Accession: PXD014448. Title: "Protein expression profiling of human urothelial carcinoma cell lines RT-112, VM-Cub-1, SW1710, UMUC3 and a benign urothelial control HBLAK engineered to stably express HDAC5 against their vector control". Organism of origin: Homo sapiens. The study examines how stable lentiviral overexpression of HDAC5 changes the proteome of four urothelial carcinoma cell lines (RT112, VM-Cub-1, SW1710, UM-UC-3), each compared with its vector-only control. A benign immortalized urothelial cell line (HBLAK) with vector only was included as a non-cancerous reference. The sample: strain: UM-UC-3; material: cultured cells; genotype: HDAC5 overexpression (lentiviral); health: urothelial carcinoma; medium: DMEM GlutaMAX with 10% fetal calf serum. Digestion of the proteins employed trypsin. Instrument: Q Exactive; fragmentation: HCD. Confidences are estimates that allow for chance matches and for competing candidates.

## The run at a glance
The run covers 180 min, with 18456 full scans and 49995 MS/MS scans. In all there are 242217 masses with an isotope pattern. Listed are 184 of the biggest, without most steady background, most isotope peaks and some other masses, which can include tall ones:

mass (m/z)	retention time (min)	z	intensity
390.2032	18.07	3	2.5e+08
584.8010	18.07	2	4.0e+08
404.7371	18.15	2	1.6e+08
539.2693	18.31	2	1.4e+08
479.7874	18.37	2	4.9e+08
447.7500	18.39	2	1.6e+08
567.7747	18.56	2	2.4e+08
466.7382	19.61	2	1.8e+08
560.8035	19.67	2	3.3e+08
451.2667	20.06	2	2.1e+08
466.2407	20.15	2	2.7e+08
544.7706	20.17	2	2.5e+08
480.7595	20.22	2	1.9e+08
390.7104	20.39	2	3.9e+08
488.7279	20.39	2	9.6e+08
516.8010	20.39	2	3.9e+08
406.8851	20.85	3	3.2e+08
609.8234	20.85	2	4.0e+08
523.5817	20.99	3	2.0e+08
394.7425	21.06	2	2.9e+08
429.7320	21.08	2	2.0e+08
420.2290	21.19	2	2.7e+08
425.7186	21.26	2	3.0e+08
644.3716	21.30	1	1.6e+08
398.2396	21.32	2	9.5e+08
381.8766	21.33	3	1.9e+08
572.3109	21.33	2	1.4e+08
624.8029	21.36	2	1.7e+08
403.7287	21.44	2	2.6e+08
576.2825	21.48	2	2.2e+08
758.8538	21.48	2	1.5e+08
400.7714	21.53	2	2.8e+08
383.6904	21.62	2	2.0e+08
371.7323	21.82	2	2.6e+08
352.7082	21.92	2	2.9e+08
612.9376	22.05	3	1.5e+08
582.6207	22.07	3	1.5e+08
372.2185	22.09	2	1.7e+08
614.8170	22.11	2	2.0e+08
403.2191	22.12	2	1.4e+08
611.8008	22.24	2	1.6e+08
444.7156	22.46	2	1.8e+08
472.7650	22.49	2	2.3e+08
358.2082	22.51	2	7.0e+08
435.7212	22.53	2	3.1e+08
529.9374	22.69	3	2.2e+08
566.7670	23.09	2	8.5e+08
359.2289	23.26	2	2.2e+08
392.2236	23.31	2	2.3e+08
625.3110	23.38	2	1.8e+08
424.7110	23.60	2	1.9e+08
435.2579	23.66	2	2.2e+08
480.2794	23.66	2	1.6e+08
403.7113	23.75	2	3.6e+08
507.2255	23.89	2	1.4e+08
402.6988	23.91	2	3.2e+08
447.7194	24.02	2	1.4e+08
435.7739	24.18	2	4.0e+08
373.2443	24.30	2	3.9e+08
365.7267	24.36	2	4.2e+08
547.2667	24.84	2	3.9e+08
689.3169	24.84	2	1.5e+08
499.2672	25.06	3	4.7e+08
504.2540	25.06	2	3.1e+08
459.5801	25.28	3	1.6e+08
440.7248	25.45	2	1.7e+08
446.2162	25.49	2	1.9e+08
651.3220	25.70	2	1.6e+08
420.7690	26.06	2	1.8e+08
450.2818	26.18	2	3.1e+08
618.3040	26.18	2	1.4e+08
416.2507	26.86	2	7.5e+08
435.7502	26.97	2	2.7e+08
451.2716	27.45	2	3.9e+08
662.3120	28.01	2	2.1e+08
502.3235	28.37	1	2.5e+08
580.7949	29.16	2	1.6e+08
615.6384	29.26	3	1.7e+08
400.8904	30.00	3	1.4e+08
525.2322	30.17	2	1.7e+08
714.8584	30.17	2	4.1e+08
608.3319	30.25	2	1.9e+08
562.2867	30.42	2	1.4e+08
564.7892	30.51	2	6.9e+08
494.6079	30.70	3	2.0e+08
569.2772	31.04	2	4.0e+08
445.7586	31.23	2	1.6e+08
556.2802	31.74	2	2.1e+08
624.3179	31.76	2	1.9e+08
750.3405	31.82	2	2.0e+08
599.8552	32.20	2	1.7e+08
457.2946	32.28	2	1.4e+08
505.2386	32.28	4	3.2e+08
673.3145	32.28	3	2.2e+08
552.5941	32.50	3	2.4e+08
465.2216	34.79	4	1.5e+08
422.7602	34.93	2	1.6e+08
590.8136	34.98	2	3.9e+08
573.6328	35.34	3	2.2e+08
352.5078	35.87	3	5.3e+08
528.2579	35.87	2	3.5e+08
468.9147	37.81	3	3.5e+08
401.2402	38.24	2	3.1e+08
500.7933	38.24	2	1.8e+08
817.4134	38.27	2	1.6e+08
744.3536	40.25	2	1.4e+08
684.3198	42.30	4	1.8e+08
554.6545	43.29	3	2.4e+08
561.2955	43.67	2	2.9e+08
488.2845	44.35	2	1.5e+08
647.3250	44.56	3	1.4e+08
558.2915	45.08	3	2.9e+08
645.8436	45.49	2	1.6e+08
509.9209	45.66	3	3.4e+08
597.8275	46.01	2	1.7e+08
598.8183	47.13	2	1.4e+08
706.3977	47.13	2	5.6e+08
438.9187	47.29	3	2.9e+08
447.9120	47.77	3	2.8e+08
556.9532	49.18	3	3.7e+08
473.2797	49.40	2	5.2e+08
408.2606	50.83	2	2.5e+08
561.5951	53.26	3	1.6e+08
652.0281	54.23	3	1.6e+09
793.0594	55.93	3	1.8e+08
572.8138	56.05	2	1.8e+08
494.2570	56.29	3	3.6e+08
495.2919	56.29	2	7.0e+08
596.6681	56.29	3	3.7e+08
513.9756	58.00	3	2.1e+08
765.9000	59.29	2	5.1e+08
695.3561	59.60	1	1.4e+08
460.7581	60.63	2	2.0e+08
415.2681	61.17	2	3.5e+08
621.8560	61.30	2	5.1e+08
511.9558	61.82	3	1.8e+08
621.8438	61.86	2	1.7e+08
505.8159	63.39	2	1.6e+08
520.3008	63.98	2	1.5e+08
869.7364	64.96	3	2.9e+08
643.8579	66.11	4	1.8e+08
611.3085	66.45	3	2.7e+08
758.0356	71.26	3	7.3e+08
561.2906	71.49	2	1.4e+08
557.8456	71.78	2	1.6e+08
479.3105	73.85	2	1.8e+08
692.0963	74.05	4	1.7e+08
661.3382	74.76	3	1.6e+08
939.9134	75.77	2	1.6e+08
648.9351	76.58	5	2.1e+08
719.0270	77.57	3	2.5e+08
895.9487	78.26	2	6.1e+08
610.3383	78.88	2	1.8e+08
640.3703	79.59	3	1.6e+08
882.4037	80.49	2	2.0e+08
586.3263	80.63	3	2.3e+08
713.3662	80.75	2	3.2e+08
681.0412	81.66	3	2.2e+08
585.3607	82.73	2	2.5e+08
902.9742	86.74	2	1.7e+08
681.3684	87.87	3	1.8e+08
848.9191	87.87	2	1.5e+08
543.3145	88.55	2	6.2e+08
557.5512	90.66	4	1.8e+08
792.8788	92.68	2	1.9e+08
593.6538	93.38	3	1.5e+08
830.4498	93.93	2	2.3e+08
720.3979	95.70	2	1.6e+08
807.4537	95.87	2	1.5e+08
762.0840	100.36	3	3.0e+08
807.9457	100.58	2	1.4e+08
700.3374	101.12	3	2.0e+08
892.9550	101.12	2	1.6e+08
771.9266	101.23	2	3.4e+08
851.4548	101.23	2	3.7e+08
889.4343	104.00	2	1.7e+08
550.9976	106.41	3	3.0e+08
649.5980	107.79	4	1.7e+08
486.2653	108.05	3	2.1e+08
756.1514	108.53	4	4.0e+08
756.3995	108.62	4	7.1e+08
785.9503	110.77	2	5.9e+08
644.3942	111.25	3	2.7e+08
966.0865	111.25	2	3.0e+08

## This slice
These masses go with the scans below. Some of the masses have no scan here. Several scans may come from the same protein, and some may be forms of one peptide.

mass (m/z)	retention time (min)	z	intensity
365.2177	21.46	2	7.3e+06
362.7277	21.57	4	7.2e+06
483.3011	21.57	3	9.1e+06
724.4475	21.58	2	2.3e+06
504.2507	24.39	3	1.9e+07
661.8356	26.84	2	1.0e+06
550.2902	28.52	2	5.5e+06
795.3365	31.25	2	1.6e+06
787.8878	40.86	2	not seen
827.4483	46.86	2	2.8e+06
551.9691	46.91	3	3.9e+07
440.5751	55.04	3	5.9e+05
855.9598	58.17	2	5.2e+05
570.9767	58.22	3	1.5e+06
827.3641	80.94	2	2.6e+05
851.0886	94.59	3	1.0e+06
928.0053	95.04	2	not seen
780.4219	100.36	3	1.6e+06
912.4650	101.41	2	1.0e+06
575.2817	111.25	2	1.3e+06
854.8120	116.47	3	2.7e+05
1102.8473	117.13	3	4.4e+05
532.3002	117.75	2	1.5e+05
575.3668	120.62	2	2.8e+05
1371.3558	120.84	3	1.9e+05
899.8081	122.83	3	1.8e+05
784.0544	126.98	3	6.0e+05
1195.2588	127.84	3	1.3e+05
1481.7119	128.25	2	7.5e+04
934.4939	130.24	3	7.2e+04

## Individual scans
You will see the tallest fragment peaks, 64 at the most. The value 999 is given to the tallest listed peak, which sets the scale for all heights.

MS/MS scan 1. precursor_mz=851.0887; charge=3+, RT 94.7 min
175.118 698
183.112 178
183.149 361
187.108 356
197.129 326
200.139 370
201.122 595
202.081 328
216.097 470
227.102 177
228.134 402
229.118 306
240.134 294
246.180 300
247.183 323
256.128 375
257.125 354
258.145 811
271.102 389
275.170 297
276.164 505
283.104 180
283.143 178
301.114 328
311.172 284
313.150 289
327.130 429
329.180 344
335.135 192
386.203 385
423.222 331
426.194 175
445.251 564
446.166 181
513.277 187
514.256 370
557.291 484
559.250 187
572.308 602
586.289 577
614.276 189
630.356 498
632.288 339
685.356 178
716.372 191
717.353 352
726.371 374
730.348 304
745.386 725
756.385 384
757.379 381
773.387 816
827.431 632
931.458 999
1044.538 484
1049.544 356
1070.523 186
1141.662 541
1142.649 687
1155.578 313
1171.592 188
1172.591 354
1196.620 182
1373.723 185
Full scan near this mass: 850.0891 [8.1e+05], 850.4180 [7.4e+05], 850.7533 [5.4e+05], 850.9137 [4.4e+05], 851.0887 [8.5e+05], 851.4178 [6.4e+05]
Suggested sequence: EGNYLAVGTSSAEVQLWDVQQQK isolated at M+1, probability 0.90
From: Cell division cycle protein 20 homolog (CDC20, Q12834)
Labelled peaks: 275.170 = y2+, 630.356 = y5+, 745.386 = y6+, 931.458 = y7+, 1044.538 = y8+, 1172.591 = y9+, 301.114 = b3+, 258.145 = y2-NH3+, 386.203 = y3-NH3+, 513.277 = y4-H2O+, 514.256 = y4-NH3+, 1155.578 = y9-NH3+, 283.104 = b3-H2O+, 446.166 = b4-H2O+, 559.250 = b5-H2O+, 730.348 = b7-NH3+, 228.134 = int AVG, 329.180 = int AVGT, 335.135 = int GNY

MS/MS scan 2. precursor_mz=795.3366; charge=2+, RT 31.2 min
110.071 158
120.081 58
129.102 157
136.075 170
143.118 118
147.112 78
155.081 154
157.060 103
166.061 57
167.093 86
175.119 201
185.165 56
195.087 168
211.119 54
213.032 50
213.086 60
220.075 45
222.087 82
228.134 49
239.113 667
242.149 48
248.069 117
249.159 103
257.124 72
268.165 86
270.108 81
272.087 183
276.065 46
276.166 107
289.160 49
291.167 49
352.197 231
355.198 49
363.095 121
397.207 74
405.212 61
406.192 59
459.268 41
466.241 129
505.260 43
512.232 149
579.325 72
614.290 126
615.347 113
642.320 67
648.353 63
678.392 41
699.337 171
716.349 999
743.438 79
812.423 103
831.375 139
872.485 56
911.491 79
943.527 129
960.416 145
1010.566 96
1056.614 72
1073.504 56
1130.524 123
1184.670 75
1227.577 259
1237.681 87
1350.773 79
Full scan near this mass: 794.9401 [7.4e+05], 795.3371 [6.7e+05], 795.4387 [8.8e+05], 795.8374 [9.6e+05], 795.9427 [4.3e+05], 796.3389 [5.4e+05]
Suggested sequence: SC[Carbamidomethyl]DPGLEDPC[Carbamidomethyl]GLNR, probability 0.99
From: Exportin-5 (XPO5, Q9HAV4)
Labelled peaks: 175.119 = y1+, 289.160 = y2+, 459.268 = y4+, 716.349 = y6+, 831.375 = y7+, 960.416 = y8+, 1073.504 = y9+, 1130.524 = y10+, 1227.577 = y11+, 614.290 = y11++, 248.069 = b2+, 363.095 = b3+, 220.075 = a2+, 268.165 = int PGL, 270.108 = int DPG, 397.207 = int PGLE, 512.232 = int PGLED

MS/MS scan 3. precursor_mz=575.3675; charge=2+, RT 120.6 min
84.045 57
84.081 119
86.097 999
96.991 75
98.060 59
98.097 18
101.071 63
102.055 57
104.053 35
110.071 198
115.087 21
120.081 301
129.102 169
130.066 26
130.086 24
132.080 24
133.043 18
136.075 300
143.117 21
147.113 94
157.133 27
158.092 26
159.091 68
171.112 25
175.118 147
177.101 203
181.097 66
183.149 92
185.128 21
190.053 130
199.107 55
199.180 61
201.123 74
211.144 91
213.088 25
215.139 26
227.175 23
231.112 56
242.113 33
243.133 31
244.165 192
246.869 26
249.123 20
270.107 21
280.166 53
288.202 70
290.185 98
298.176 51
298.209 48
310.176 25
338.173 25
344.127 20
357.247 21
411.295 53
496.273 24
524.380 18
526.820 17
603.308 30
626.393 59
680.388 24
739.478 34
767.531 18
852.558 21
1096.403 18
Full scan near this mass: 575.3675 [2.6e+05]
Suggested sequence: [Carbamidomethyl]-DPLLLAIIPK, probability 0.70
From: Exportin-5 (XPO5, Q9HAV4), if the peptide is right
Labelled peaks: 147.113 = y1+, 244.165 = y2+, 357.247 = y3+, 767.531 = y7+, 270.107 = b2+, 496.273 = b4+, 680.388 = b6+, 129.102 = y1-H2O+, 130.086 = y1-NH3+, 242.113 = a2+, 298.209 = int LLA, 411.295 = int LLLA, 84.081 = imm. K-NH3, 86.097 = imm. L/I

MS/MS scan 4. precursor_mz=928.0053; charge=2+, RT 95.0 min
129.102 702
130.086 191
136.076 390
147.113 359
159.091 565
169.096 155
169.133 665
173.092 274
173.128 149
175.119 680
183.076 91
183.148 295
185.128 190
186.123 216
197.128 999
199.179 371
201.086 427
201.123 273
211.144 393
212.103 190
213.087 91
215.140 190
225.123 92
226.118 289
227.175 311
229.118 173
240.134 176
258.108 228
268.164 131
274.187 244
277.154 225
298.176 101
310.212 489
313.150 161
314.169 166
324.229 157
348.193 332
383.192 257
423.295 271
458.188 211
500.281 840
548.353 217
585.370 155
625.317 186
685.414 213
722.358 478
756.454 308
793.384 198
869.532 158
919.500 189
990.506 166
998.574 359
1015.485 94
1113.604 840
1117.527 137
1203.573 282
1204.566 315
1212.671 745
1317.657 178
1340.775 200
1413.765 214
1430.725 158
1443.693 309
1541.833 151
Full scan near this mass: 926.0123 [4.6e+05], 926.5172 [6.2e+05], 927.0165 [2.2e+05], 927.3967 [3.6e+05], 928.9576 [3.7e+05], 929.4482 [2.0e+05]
Suggested sequence: EALSNKVDELAHFLLR, probability 0.99
From: Melanoma-associated antigen 4 (MAGEA4, P43358)
Labelled peaks: 175.119 = y1+, 548.353 = y4+, 685.414 = y5+, 756.454 = y6+, 869.532 = y7+, 998.574 = y8+, 1113.604 = y9+, 1212.671 = y10+, 1340.775 = y11+, 1541.833 = y13+, 201.086 = b2+, 314.169 = b3+, 183.076 = b2-H2O+, 383.192 = b4-H2O+, 173.092 = a2+, 919.500 = precursor-NH3++

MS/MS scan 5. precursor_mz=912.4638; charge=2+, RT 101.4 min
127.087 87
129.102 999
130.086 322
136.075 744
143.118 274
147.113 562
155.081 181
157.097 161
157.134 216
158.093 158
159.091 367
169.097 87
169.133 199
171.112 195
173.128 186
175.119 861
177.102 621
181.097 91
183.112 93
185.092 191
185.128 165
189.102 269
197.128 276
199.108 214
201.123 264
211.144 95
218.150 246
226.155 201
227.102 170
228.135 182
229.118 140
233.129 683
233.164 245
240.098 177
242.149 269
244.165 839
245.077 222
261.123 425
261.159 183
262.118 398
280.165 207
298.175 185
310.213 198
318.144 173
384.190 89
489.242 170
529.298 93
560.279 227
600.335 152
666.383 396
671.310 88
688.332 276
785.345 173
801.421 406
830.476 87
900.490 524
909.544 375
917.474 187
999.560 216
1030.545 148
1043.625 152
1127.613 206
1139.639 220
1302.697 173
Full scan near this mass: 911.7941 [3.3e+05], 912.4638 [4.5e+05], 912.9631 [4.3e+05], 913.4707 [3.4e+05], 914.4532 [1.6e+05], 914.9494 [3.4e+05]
Suggested sequence: [Carbamidomethyl]-FGPYYTEPVIAGLDPK, probability 0.75
From: Proteasome subunit beta type-3 (PSMB3, P49720), if the peptide is right
Labelled peaks: 147.113 = y1+, 244.165 = y2+, 529.298 = y5+, 600.335 = y6+, 909.544 = y9+, 1139.639 = y11+, 1302.697 = y12+, 262.118 = b2+, 129.102 = y1-H2O+, 130.086 = y1-NH3+, 226.155 = y2-H2O+, 801.421 = y15-H2O++, 177.102 = a1+, 242.149 = int IAG, 310.213 = int PVI, 318.144 = int GPY, 136.075 = imm. Y

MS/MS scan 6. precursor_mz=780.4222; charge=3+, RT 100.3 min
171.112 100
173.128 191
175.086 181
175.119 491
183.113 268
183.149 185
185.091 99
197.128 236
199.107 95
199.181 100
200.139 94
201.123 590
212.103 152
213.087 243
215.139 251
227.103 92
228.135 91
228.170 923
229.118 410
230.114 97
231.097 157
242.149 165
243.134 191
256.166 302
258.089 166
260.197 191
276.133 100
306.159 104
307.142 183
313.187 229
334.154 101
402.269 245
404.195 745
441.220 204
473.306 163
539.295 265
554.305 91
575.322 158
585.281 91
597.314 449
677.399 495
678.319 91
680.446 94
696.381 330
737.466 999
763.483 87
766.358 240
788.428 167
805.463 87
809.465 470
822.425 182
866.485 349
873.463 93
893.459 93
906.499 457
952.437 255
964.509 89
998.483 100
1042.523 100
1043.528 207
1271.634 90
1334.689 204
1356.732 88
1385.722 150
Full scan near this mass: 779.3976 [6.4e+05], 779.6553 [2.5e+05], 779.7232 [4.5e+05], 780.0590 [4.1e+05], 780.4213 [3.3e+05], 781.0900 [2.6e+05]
Suggested sequence: [Carbamidomethyl]-VVGFHVLGPNAGEVTQGFAAALK, probability 0.70
From: Thioredoxin reductase 1, cytoplasmic (TXNRD1, Q16881), if the peptide is right
Labelled peaks: 260.197 = y2+, 402.269 = y4+, 473.306 = y5+, 677.399 = y7+, 805.463 = y8+, 906.499 = y9+, 822.425 = y17++, 256.166 = b2+, 313.187 = b3+, 597.314 = b5+, 696.381 = b6+, 809.465 = b7+, 866.485 = b8+, 539.295 = b10++, 1334.689 = b13+, 788.428 = y8-NH3+, 228.170 = a2+, 276.133 = int GFA, 404.195 = int QGFA

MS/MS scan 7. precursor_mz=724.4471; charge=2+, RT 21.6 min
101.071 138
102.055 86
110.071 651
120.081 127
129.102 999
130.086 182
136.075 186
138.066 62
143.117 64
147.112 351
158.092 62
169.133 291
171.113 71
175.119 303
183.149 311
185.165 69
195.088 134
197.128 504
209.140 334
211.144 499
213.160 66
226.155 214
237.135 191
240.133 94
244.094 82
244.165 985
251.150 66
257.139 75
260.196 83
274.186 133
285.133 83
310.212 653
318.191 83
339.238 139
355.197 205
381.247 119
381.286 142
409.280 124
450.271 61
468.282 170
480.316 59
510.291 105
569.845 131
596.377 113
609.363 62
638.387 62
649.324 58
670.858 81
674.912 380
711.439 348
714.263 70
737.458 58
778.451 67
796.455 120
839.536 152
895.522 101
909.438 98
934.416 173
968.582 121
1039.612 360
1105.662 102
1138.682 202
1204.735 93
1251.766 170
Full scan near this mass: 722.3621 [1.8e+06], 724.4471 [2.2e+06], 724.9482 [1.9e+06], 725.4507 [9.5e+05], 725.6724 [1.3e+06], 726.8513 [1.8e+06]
Suggested sequence: VPLVAEKPLKEPK, probability 0.99
From: Glycine--tRNA ligase (GARS1, P41250)
Labelled peaks: 147.112 = y1+, 244.165 = y2+, 711.439 = y6+, 839.536 = y7+, 968.582 = y8+, 1039.612 = y9+, 1138.682 = y10+, 569.845 = y10++, 1251.766 = y11+, 674.912 = y12++, 197.128 = b2+, 310.212 = b3+, 409.280 = b4+, 480.316 = b5+, 609.363 = b6+, 737.458 = b7+, 1204.735 = b11+, 129.102 = y1-H2O+, 130.086 = y1-NH3+, 226.155 = y2-H2O+, 355.197 = y3-H2O+, 596.377 = y5-H2O+, 169.133 = a2+, 381.286 = a4+, 143.117 = int VA-CO, 171.113 = int VA, 183.149 = int PL-CO, 185.165 = int LV-CO, 211.144 = int PL, 213.160 = int LV, 339.238 = int KPL, 381.247 = int PLVA, 468.282 = int EKPL, 510.291 = int PLVAE, 638.387 = int PLVAEK, 102.055 = imm. E

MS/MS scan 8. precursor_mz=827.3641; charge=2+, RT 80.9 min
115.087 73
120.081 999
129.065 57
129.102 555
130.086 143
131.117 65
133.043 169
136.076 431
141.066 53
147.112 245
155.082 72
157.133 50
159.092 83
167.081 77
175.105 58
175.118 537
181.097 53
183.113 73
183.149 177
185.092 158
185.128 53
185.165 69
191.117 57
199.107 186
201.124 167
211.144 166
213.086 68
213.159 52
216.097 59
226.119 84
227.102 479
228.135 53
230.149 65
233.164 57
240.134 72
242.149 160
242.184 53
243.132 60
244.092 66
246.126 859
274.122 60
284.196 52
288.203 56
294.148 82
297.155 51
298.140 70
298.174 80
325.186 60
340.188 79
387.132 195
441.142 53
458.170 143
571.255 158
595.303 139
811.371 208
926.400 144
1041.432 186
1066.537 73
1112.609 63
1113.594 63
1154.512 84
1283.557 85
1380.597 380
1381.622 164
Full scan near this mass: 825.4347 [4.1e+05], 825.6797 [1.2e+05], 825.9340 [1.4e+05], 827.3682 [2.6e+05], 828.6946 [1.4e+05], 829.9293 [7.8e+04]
Suggested sequence: C[Carbamidomethyl]IPEIDDSEFC[Carbamidomethyl]IR, probability 0.99
From: Proteasome assembly chaperone 2 (PSMG2, Q969U7)
Labelled peaks: 175.118 = y1+, 288.203 = y2+, 595.303 = y4+, 811.371 = y6+, 926.400 = y7+, 1041.432 = y8+, 1154.512 = y9+, 1283.557 = y10+, 1380.597 = y11+, 274.122 = b2+, 133.043 = a1+, 246.126 = a2+, 183.149 = int IP-CO, 199.107 = int PE-CO, 211.144 = int IP, 227.102 = int PE, 243.132 = int EI, 340.188 = int IPE, 120.081 = imm. F

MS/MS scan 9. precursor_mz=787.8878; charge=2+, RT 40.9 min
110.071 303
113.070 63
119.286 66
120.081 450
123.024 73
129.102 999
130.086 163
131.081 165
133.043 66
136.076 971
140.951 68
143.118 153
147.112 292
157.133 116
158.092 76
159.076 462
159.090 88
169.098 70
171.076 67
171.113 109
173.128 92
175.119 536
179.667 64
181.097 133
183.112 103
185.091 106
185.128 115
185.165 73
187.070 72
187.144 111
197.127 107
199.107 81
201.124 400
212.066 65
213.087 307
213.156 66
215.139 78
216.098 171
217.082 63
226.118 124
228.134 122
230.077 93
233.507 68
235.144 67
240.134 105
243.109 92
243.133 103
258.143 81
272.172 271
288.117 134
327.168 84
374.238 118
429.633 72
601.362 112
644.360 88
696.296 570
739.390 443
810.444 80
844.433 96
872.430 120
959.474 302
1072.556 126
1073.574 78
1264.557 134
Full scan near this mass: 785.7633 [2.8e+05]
Suggested sequence: SAETNIDQDINNLK, probability 0.95
From: Dystonin (DST, Q03001)
Labelled peaks: 147.112 = y1+, 374.238 = y3+, 601.362 = y5+, 959.474 = y8+, 1072.556 = y9+, 159.076 = b2+, 288.117 = b3+, 129.102 = y1-H2O+, 130.086 = y1-NH3+, 131.081 = a2+

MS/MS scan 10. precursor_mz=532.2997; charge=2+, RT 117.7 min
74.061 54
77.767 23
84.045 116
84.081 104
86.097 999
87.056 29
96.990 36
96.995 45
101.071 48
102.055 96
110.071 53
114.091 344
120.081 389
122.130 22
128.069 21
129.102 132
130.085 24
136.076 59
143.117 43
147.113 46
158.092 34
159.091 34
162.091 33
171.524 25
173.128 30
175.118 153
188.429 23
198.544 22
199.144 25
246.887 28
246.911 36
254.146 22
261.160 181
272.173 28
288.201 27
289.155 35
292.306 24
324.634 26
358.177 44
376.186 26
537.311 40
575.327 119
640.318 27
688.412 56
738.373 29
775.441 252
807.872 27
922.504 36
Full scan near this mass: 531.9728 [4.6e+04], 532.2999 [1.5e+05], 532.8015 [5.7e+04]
Suggested sequence: LDFLWKNK, probability 0.95
From: Adenylate cyclase type 2 (ADCY2, Q08462)
Labelled peaks: 147.113 = y1+, 575.327 = y4+, 688.412 = y5+, 376.186 = b3+, 129.102 = y1-H2O+, 130.085 = y1-NH3+, 358.177 = b3-H2O+, 261.160 = int FL, 84.081 = imm. K-NH3, 86.097 = imm. L/I, 87.056 = imm. N, 120.081 = imm. F, 159.091 = imm. W

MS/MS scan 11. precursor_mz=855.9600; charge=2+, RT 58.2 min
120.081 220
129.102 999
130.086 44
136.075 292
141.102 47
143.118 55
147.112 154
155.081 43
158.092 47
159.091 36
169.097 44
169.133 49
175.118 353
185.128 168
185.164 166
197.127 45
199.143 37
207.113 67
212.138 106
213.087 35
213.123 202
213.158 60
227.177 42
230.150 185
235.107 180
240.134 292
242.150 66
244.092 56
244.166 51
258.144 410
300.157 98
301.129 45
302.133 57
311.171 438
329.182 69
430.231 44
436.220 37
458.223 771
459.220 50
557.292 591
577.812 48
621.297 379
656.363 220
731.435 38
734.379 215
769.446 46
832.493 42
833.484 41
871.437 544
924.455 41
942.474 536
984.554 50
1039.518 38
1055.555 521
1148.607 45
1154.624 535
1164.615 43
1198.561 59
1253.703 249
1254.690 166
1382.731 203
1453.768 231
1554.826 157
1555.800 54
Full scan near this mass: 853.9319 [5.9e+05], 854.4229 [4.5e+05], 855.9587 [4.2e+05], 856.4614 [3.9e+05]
Suggested sequence: [Carbamidomethyl]-VTAEVVLAHLGGGSTSR, probability 0.90
From: Dolichyl-diphosphooligosaccharide--protein glycosyltransferase subunit 1 (RPN1, P04843)
Labelled peaks: 175.118 = y1+, 621.297 = y7+, 734.379 = y8+, 871.437 = y9+, 436.220 = y9++, 942.474 = y10+, 1055.555 = y11+, 1154.624 = y12+, 577.812 = y12++, 1253.703 = y13+, 1382.731 = y14+, 1453.768 = y15+, 1554.826 = y16+, 258.144 = b2+, 329.182 = b3+, 458.223 = b4+, 557.292 = b5+, 656.363 = b6+, 769.446 = b7+, 158.092 = y1-NH3+, 924.455 = y10-H2O+, 240.134 = b2-H2O+, 311.171 = b3-H2O+, 129.102 = a1+, 230.150 = a2+, 430.231 = a4+, 185.128 = int LA, 185.164 = int VL-CO, 199.143 = int VV, 213.158 = int VL, 300.157 = int AEV, 302.133 = int TAE

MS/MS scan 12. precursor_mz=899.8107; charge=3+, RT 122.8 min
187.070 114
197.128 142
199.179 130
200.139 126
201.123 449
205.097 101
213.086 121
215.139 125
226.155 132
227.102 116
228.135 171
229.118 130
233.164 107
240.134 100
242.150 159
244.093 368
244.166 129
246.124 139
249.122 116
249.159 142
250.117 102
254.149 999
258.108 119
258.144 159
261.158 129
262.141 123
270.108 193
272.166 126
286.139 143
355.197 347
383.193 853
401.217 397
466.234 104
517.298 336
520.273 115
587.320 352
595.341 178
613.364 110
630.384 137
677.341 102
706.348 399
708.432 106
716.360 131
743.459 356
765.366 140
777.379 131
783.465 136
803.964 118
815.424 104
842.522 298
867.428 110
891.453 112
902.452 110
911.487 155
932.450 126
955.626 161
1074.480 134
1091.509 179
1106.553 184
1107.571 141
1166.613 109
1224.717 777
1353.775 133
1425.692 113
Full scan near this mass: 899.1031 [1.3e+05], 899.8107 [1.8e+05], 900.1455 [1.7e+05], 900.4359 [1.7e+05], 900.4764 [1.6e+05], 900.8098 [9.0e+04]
Suggested sequence: [Carbamidomethyl]-ITFTGEADQAPGVEPGDIVLLLQEK, probability 0.75
From: DnaJ homolog subfamily A member 2 (DNAJA2, O60884), if the peptide is right
Labelled peaks: 517.298 = y4+, 630.384 = y5+, 743.459 = y6+, 842.522 = y7+, 955.626 = y8+, 1224.717 = y11+, 1353.775 = y12+, 803.964 = y15++, 520.273 = b4+, 706.348 = b6+, 777.379 = b7+, 1091.509 = b10+, 258.144 = y2-H2O+, 613.364 = y5-NH3+, 254.149 = b2-H2O+, 401.217 = b3-H2O+, 1074.480 = b10-NH3+, 244.166 = a2+, 258.108 = int GEA, 270.108 = int PGD, 286.139 = int GVE, 383.193 = int PGVE

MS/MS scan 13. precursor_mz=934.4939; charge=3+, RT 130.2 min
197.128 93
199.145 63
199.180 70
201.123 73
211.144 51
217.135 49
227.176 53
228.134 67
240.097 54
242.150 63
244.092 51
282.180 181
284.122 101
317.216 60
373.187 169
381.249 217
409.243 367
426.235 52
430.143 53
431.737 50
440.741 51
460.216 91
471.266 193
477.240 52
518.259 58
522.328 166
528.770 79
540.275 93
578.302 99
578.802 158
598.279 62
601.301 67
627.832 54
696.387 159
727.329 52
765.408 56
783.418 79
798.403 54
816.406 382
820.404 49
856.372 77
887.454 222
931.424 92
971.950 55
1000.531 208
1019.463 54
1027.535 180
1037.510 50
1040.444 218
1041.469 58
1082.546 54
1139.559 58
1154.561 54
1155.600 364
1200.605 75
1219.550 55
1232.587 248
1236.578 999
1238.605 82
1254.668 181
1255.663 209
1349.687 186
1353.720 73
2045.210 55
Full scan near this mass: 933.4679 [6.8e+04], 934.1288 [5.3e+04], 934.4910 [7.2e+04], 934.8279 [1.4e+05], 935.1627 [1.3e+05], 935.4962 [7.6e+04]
Suggested sequence: WPLWLSPFQVVVIPVGSEQEEYAK, probability 0.85
From: Threonine--tRNA ligase, mitochondrial (TARS2, Q9BW92)
Labelled peaks: 1040.444 = y9+, 1236.578 = y11+, 696.387 = b5+, 783.418 = b6+, 1027.535 = b8+, 1155.600 = b9+, 1254.668 = b10+, 1353.720 = b11+, 201.123 = y2-NH3+, 1219.550 = y11-NH3+, 765.408 = b6-H2O+, 373.187 = int PFQ, 460.216 = int SPFQ, 598.279 = int PVGSEQ, 1255.663 = b10+ 13C

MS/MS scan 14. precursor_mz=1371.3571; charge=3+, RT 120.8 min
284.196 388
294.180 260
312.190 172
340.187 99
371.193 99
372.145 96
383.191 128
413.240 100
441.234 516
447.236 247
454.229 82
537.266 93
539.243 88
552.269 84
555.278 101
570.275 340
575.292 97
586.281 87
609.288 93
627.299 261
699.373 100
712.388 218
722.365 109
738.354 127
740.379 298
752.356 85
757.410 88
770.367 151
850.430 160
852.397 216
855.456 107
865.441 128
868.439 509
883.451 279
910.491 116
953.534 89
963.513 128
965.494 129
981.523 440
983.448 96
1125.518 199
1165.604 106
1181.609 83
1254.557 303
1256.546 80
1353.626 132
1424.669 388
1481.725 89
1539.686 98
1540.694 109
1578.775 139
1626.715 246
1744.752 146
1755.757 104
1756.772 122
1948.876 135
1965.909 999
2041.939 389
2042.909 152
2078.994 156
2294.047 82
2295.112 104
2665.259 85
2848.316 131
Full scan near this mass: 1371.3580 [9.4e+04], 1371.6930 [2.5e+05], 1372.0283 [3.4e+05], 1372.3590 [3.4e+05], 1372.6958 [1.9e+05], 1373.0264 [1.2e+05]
Suggested sequence: [Carbamidomethyl]-IIPTLEEGLQLPSPTATSQLPLESDAVEC[Carbamidomethyl]LNYQHYK, probability 0.65
From: Heterogeneous nuclear ribonucleoprotein K (HNRNPK, P61978), if the peptide is right
Labelled peaks: 447.236 = y3+, 575.292 = y4+, 738.354 = y5+, 852.397 = y6+, 965.494 = y7+, 1125.518 = y8+, 1254.557 = y9+, 1353.626 = y10+, 1424.669 = y11+, 1539.686 = y12+, 1626.715 = y13+, 1755.757 = y14+, 1965.909 = y16+, 983.448 = y16++, 2078.994 = y17+, 2294.047 = y19+, 2848.316 = y25+, 284.196 = b2+, 910.491 = b8+, 1948.876 = y16-NH3+, 294.180 = int IPT-H2O, 312.190 = int IPT, 340.187 = int PLE, 371.193 = int PTAT, 383.191 = int PSPT, 441.234 = int PTLE, 454.229 = int PSPTA, 555.278 = int PSPTAT, 570.275 = int PTLEE, 586.281 = int PTATSQ, 627.299 = int PTLEEG, 1540.694 = y12+ 13C, 1756.772 = y14+ 13C

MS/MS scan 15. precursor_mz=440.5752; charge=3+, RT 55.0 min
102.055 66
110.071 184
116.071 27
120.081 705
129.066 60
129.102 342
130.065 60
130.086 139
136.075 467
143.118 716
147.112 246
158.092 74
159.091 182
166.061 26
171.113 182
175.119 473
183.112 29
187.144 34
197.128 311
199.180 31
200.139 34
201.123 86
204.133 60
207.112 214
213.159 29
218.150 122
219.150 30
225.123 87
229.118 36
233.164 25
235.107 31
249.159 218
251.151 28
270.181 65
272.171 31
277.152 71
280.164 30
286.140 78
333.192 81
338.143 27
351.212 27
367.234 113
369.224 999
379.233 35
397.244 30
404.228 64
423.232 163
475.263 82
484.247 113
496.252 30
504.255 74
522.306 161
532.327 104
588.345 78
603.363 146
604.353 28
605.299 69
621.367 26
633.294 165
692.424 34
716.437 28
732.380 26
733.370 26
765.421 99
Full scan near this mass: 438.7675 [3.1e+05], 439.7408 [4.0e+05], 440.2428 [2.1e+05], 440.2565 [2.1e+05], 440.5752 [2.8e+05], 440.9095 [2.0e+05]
Suggested sequence: ARFEEVLAWAK, probability 0.99
From: Dystonin (DST, Q03001)
Labelled peaks: 147.112 = y1+, 218.150 = y2+, 404.228 = y3+, 475.263 = y4+, 588.345 = y5+, 504.255 = b4+, 633.294 = b5+, 732.380 = b6+, 423.232 = b7++, 129.102 = y1-H2O+, 130.086 = y1-NH3+, 200.139 = y2-H2O+, 201.123 = y2-NH3+, 605.299 = a5+, 102.055 = imm. E, 120.081 = imm. F, 159.091 = imm. W

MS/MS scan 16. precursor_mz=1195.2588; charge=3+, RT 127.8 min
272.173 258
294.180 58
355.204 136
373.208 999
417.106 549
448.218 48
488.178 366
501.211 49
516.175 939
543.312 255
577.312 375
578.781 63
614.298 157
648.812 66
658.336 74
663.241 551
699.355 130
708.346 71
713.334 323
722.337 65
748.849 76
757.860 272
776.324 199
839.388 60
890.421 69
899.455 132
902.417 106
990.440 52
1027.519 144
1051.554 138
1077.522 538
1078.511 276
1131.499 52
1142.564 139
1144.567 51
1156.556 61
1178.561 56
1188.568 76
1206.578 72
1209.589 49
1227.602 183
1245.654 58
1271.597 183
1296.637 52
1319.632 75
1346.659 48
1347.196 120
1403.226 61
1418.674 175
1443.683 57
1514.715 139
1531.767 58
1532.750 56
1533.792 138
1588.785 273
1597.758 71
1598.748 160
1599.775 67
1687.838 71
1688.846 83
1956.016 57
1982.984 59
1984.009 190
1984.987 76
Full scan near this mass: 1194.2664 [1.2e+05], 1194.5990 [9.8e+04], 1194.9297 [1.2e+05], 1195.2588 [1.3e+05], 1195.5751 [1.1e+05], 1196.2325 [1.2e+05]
Suggested sequence: FQSSAVMALQEAREAYLVGLFEDTNLC[Carbamidomethyl]AIHAK isolated at M+1, probability 0.60 / FQ[Deamidated]SSAVMALQEAREAYLVGLFEDTNLC[Carbamidomethyl]AIHAK, probability 0.20 / FQSSAVMALQ[Deamidated]EAREAYLVGLFEDTNLC[Carbamidomethyl]AIHAK, probability 0.10
A deamidated peptide is hard to tell from a heavier isotope of the unmodified one.
From: Histone H3-7 (H3-7, Q5TEC6)
Labelled peaks (top candidate): 355.204 = y3+, 699.355 = y6+, 1027.519 = y9+, 1142.564 = y10+, 1271.597 = y11+, 1418.674 = y12+, 1531.767 = y13+, 1588.785 = y14+, 1687.838 = y15+, 1514.715 = y13-NH3+, 757.860 = y13-NH3++, 1688.846 = y15+ 13C

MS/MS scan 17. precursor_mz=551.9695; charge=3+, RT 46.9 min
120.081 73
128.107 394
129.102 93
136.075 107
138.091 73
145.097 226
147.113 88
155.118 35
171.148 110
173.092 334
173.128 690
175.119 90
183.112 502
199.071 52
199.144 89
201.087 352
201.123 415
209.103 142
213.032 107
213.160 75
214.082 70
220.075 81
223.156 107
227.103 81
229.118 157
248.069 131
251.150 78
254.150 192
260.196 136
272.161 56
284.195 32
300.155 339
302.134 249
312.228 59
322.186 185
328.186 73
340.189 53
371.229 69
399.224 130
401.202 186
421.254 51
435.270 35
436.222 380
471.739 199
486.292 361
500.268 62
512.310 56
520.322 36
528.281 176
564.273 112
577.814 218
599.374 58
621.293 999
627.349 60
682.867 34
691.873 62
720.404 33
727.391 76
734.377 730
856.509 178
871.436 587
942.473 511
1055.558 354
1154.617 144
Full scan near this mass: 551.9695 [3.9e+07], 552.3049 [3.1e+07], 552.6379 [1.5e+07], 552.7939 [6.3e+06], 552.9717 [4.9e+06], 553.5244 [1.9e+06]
Relative to scan 11, the neutral mass is about 57.02 Da lighter. The peaks in common include scan 11's y7+, y8+, y9+, y9++, y10+, y11+, y12+ and y12++. Moved by the same mass: that scan's b2+ to 201.123, b3+ to 272.161, b4+ to 401.202, b5+ to 500.268.
Suggested sequence: VTAEVVLAHLGGGSTSR, probability 0.99
From: Dolichyl-diphosphooligosaccharide--protein glycosyltransferase subunit 1 (RPN1, P04843)
Labelled peaks: 175.119 = y1+, 564.273 = y6+, 621.293 = y7+, 734.377 = y8+, 871.436 = y9+, 436.222 = y9++, 942.473 = y10+, 471.739 = y10++, 1055.558 = y11+, 528.281 = y11++, 1154.617 = y12+, 577.814 = y12++, 627.349 = y13++, 691.873 = y14++, 727.391 = y15++, 201.123 = b2+, 272.161 = b3+, 401.202 = b4+, 500.268 = b5+, 682.867 = y14-H2O++, 183.112 = b2-H2O+, 254.150 = b3-H2O+, 173.128 = a2+, 145.097 = int TA-CO, 171.148 = int VV-CO, 173.092 = int TA, 199.144 = int VV, 201.087 = int AE, 209.103 = int AH, 213.160 = int VL, 223.156 = int HL-CO, 229.118 = int EV, 251.150 = int HL, 284.195 = int VLA, 300.155 = int AEV, 302.134 = int TAE, 312.228 = int VVL, 322.186 = int LAH, 328.186 = int EVV, 399.224 = int AEVV, 421.254 = int VLAH, 435.270 = int LAHL

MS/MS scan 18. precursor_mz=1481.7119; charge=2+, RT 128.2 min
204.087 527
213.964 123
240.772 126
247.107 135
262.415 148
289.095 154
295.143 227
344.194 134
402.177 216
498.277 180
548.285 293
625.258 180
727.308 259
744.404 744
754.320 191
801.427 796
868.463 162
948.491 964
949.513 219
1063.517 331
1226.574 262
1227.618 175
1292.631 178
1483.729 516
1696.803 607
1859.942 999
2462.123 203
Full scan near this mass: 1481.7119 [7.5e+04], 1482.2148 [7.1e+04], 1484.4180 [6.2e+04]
Suggested sequence: FFYDQAFAIYGGVSGLYDFGPVGC[Carbamidomethyl]ALK, probability 0.90
From: Glycine--tRNA ligase (GARS1, P41250)
Labelled peaks: 548.285 = y5+, 744.404 = y7+, 801.427 = y8+, 948.491 = y9+, 1063.517 = y10+, 1226.574 = y11+, 1483.729 = y14+, 1696.803 = y17+, 295.143 = b2+, 754.320 = b6-H2O+, 289.095 = int GC[Carbamidomethyl]A, 402.177 = int GC[Carbamidomethyl]AL

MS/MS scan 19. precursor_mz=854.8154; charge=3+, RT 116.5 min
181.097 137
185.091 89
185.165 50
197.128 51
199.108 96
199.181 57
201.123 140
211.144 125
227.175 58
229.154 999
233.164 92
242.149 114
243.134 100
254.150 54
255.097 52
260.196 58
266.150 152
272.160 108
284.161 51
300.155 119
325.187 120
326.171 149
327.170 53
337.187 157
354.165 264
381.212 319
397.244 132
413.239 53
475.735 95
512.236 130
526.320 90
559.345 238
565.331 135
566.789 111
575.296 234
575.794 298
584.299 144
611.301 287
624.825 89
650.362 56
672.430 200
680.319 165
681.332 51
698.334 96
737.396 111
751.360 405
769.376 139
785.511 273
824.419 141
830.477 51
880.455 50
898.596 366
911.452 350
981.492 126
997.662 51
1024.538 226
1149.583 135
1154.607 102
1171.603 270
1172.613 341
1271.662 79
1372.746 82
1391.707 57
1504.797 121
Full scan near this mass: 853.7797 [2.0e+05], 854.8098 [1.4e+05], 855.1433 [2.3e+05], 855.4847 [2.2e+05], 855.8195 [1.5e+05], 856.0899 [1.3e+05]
Suggested sequence: KPSPAQAAETPALELPLPSVPAPAPL, probability 0.90
From: Negative elongation factor B (NELFB, Q8WX92)
Labelled peaks: 229.154 = y2+, 397.244 = y4+, 565.331 = y6+, 880.455 = b9+, 981.492 = b10+, 1149.583 = b12+, 575.296 = b12++, 1391.707 = b14+, 1504.797 = b15+, 211.144 = y2-H2O+, 830.477 = y9-H2O+, 566.789 = b12-NH3++, 266.150 = int PAP, 284.161 = int PSV, 337.187 = int PAPA, 381.212 = int PSVP, 575.794 = b12++ 13C

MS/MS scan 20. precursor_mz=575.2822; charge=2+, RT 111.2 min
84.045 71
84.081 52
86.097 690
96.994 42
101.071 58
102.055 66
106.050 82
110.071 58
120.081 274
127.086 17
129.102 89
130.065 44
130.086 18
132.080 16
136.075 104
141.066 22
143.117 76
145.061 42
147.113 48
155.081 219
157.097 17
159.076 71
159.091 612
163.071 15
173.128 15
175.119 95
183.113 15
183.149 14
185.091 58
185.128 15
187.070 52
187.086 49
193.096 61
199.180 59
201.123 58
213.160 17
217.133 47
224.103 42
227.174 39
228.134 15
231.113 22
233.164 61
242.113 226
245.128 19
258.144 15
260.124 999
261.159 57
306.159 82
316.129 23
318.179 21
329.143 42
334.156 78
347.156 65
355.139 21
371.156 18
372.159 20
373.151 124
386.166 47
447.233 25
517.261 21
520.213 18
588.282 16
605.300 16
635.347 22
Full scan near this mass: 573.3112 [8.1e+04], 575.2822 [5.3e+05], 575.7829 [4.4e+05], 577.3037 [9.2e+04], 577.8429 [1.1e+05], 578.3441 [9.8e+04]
Suggested sequence: GEWFLLGSPGS, probability 0.99
From: MMS19 nucleotide excision repair protein homolog (MMS19, Q96T76)
Labelled peaks: 106.050 = y1+, 163.071 = y2+, 260.124 = y3+, 347.156 = y4+, 517.261 = y6+, 187.070 = b2+, 373.151 = b3+, 520.213 = b4+, 145.061 = y2-H2O+, 242.113 = y3-H2O+, 329.143 = y4-H2O+, 386.166 = y5-H2O+, 355.139 = b3-H2O+, 159.076 = a2+, 127.086 = int PG-CO, 155.081 = int PG, 157.097 = int SP-CO, 185.091 = int SP, 199.180 = int LL-CO, 227.174 = int LL, 233.164 = int FL-CO, 258.144 = int LGS, 261.159 = int FL, 306.159 = int WF-CO, 316.129 = int EW, 334.156 = int WF, 84.045 = imm. E-H2O, 86.097 = imm. L/I, 102.055 = imm. E, 120.081 = imm. F, 159.091 = imm. W

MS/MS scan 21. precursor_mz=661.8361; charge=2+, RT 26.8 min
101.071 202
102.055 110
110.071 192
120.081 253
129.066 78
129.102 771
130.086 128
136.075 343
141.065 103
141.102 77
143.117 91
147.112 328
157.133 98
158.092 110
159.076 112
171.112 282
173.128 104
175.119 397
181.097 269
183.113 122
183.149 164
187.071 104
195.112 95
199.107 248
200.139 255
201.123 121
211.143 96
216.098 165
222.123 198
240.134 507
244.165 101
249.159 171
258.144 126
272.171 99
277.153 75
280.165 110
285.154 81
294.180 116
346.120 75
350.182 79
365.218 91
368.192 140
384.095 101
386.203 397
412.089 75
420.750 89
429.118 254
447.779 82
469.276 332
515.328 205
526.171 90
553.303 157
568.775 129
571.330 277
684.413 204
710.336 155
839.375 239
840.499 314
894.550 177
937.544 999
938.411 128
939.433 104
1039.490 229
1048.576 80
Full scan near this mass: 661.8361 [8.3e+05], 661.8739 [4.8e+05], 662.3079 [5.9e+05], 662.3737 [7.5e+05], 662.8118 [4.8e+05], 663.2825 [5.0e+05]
Suggested sequence: C[Pyro-carbamidomethyl]GNNPLIGRPNK, probability 0.35
From: RNA helicase aquarius (AQR, O60306), if the peptide is right
Labelled peaks: 147.112 = y1+, 571.330 = y5+, 684.413 = y6+, 894.550 = y8+, 447.779 = y8++, 429.118 = b4+, 526.171 = b5+, 129.102 = y1-H2O+, 130.086 = y1-NH3+, 553.303 = y10-NH3++, 412.089 = b4-NH3+

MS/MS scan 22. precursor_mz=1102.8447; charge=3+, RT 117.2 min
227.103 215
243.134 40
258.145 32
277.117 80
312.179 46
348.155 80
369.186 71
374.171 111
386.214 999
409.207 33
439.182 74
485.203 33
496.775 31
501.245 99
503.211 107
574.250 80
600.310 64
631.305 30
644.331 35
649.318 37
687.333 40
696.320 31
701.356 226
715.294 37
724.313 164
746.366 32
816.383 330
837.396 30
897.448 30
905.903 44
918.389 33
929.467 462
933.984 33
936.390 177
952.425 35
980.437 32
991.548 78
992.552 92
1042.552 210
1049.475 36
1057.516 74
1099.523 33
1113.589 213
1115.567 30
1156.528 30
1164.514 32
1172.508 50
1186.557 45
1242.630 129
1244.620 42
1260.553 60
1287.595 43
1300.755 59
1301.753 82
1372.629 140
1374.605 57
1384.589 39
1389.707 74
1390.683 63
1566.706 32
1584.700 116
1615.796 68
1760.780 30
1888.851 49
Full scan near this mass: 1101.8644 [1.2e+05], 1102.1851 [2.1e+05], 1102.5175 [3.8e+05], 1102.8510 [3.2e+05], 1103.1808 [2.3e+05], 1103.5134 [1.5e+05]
Suggested sequence: SSFM[Oxidation]LATQLNPLVEEEQLSSNC[Carbamidomethyl]VC[Carbamidomethyl]QIHR, probability 0.55
From: Replication protein A 70 kDa DNA-binding subunit (RPA1, P27694), if the peptide is right
Labelled peaks: 312.179 = y2+, 1260.553 = y10+, 687.333 = y11++, 1888.851 = y15+, 1099.523 = y18++, 1156.528 = y19++, 1566.706 = b27++, 696.320 = y5-NH3+, 936.390 = y15-NH3++

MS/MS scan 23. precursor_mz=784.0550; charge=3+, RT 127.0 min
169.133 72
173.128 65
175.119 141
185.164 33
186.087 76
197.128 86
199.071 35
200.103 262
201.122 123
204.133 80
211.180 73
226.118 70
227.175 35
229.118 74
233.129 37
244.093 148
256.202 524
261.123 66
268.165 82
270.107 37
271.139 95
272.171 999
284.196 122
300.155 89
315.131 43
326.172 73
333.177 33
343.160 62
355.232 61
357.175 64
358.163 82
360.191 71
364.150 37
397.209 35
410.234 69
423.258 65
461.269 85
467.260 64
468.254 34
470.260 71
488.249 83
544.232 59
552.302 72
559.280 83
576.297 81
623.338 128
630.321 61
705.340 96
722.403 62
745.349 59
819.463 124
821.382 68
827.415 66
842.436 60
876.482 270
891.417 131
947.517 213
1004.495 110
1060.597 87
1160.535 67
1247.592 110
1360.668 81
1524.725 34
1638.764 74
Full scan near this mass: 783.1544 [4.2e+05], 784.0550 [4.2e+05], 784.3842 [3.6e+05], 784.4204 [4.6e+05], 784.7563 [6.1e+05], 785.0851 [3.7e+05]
Suggested sequence: [Carbamidomethyl]-ILADLEDYLNELWEDKEGK, probability 0.70
From: Eukaryotic translation initiation factor 3 subunit C (EIF3C, Q99613) (or a close relative), if the peptide is right
Labelled peaks: 204.133 = y2+, 333.177 = y3+, 461.269 = y4+, 576.297 = y5+, 705.340 = y6+, 891.417 = y7+, 1004.495 = y8+, 1247.592 = y10+, 1360.668 = y11+, 1638.764 = y13+, 284.196 = b2+, 355.232 = b3+, 470.260 = b4+, 827.415 = b7+, 256.202 = a2+, 300.155 = int LAD, 357.175 = int LNE

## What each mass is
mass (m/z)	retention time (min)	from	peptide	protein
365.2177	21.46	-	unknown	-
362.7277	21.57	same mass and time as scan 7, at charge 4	VPLVAEKPLKEPK	GARS1
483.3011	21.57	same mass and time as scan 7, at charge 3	VPLVAEKPLKEPK	GARS1
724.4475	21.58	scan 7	VPLVAEKPLKEPK	GARS1
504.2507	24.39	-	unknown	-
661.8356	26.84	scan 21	C[Pyro-carbamidomethyl]GNNPLIGRPNK (only a guess)	AQR, if the peptide is right
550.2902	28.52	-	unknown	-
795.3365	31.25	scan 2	SC[Carbamidomethyl]DPGLEDPC[Carbamidomethyl]GLNR	XPO5
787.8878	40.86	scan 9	SAETNIDQDINNLK	DST
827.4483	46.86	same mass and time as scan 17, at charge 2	VTAEVVLAHLGGGSTSR	RPN1
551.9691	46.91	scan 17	VTAEVVLAHLGGGSTSR	RPN1
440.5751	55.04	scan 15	ARFEEVLAWAK	DST
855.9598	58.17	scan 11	[Carbamidomethyl]-VTAEVVLAHLGGGSTSR	RPN1
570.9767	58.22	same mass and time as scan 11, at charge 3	[Carbamidomethyl]-VTAEVVLAHLGGGSTSR	RPN1
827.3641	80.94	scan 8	C[Carbamidomethyl]IPEIDDSEFC[Carbamidomethyl]IR	PSMG2
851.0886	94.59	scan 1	EGNYLAVGTSSAEVQLWDVQQQK isolated at M+1	CDC20
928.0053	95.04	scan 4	EALSNKVDELAHFLLR	MAGEA4
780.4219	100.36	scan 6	[Carbamidomethyl]-VVGFHVLGPNAGEVTQGFAAALK (uncertain)	TXNRD1, if the peptide is right
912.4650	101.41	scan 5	[Carbamidomethyl]-FGPYYTEPVIAGLDPK (uncertain)	PSMB3, if the peptide is right
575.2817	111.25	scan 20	GEWFLLGSPGS	MMS19
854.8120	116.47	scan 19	KPSPAQAAETPALELPLPSVPAPAPL	NELFB
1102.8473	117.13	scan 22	SSFM[Oxidation]LATQLNPLVEEEQLSSNC[Carbamidomethyl]VC[Carbamidomethyl]QIHR (uncertain)	RPA1, if the peptide is right
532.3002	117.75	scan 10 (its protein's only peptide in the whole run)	LDFLWKNK	ADCY2 (rests on one peptide)
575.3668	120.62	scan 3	[Carbamidomethyl]-DPLLLAIIPK (uncertain)	XPO5, if the peptide is right
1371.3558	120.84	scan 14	[Carbamidomethyl]-IIPTLEEGLQLPSPTATSQLPLESDAVEC[Carbamidomethyl]LNYQHYK (uncertain)	HNRNPK, if the peptide is right
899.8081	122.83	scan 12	[Carbamidomethyl]-ITFTGEADQAPGVEPGDIVLLLQEK (uncertain)	DNAJA2, if the peptide is right
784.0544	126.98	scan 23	[Carbamidomethyl]-ILADLEDYLNELWEDKEGK (uncertain)	EIF3C (or a close relative), if the peptide is right
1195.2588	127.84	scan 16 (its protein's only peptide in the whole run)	FQSSAVMALQEAREAYLVGLFEDTNLC[Carbamidomethyl]AIHAK isolated at M+1 (uncertain)	H3-7 (rests on one peptide)
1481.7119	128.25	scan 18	FFYDQAFAIYGGVSGLYDFGPVGC[Carbamidomethyl]ALK	GARS1
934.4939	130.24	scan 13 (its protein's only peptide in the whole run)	WPLWLSPFQVVVIPVGSEQEEYAK	TARS2 (rests on one peptide)

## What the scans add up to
- Scans 7 and 18: 2 peptides of Glycine--tRNA ligase (GARS1, P41250). These scans cover residues 132-158 and 478-490 of its 739 residues.
- Scans 9 and 15: 2 peptides of Dystonin (DST, Q03001). These scans cover residues 6560-6573 and 7010-7020 of its 7570 residues.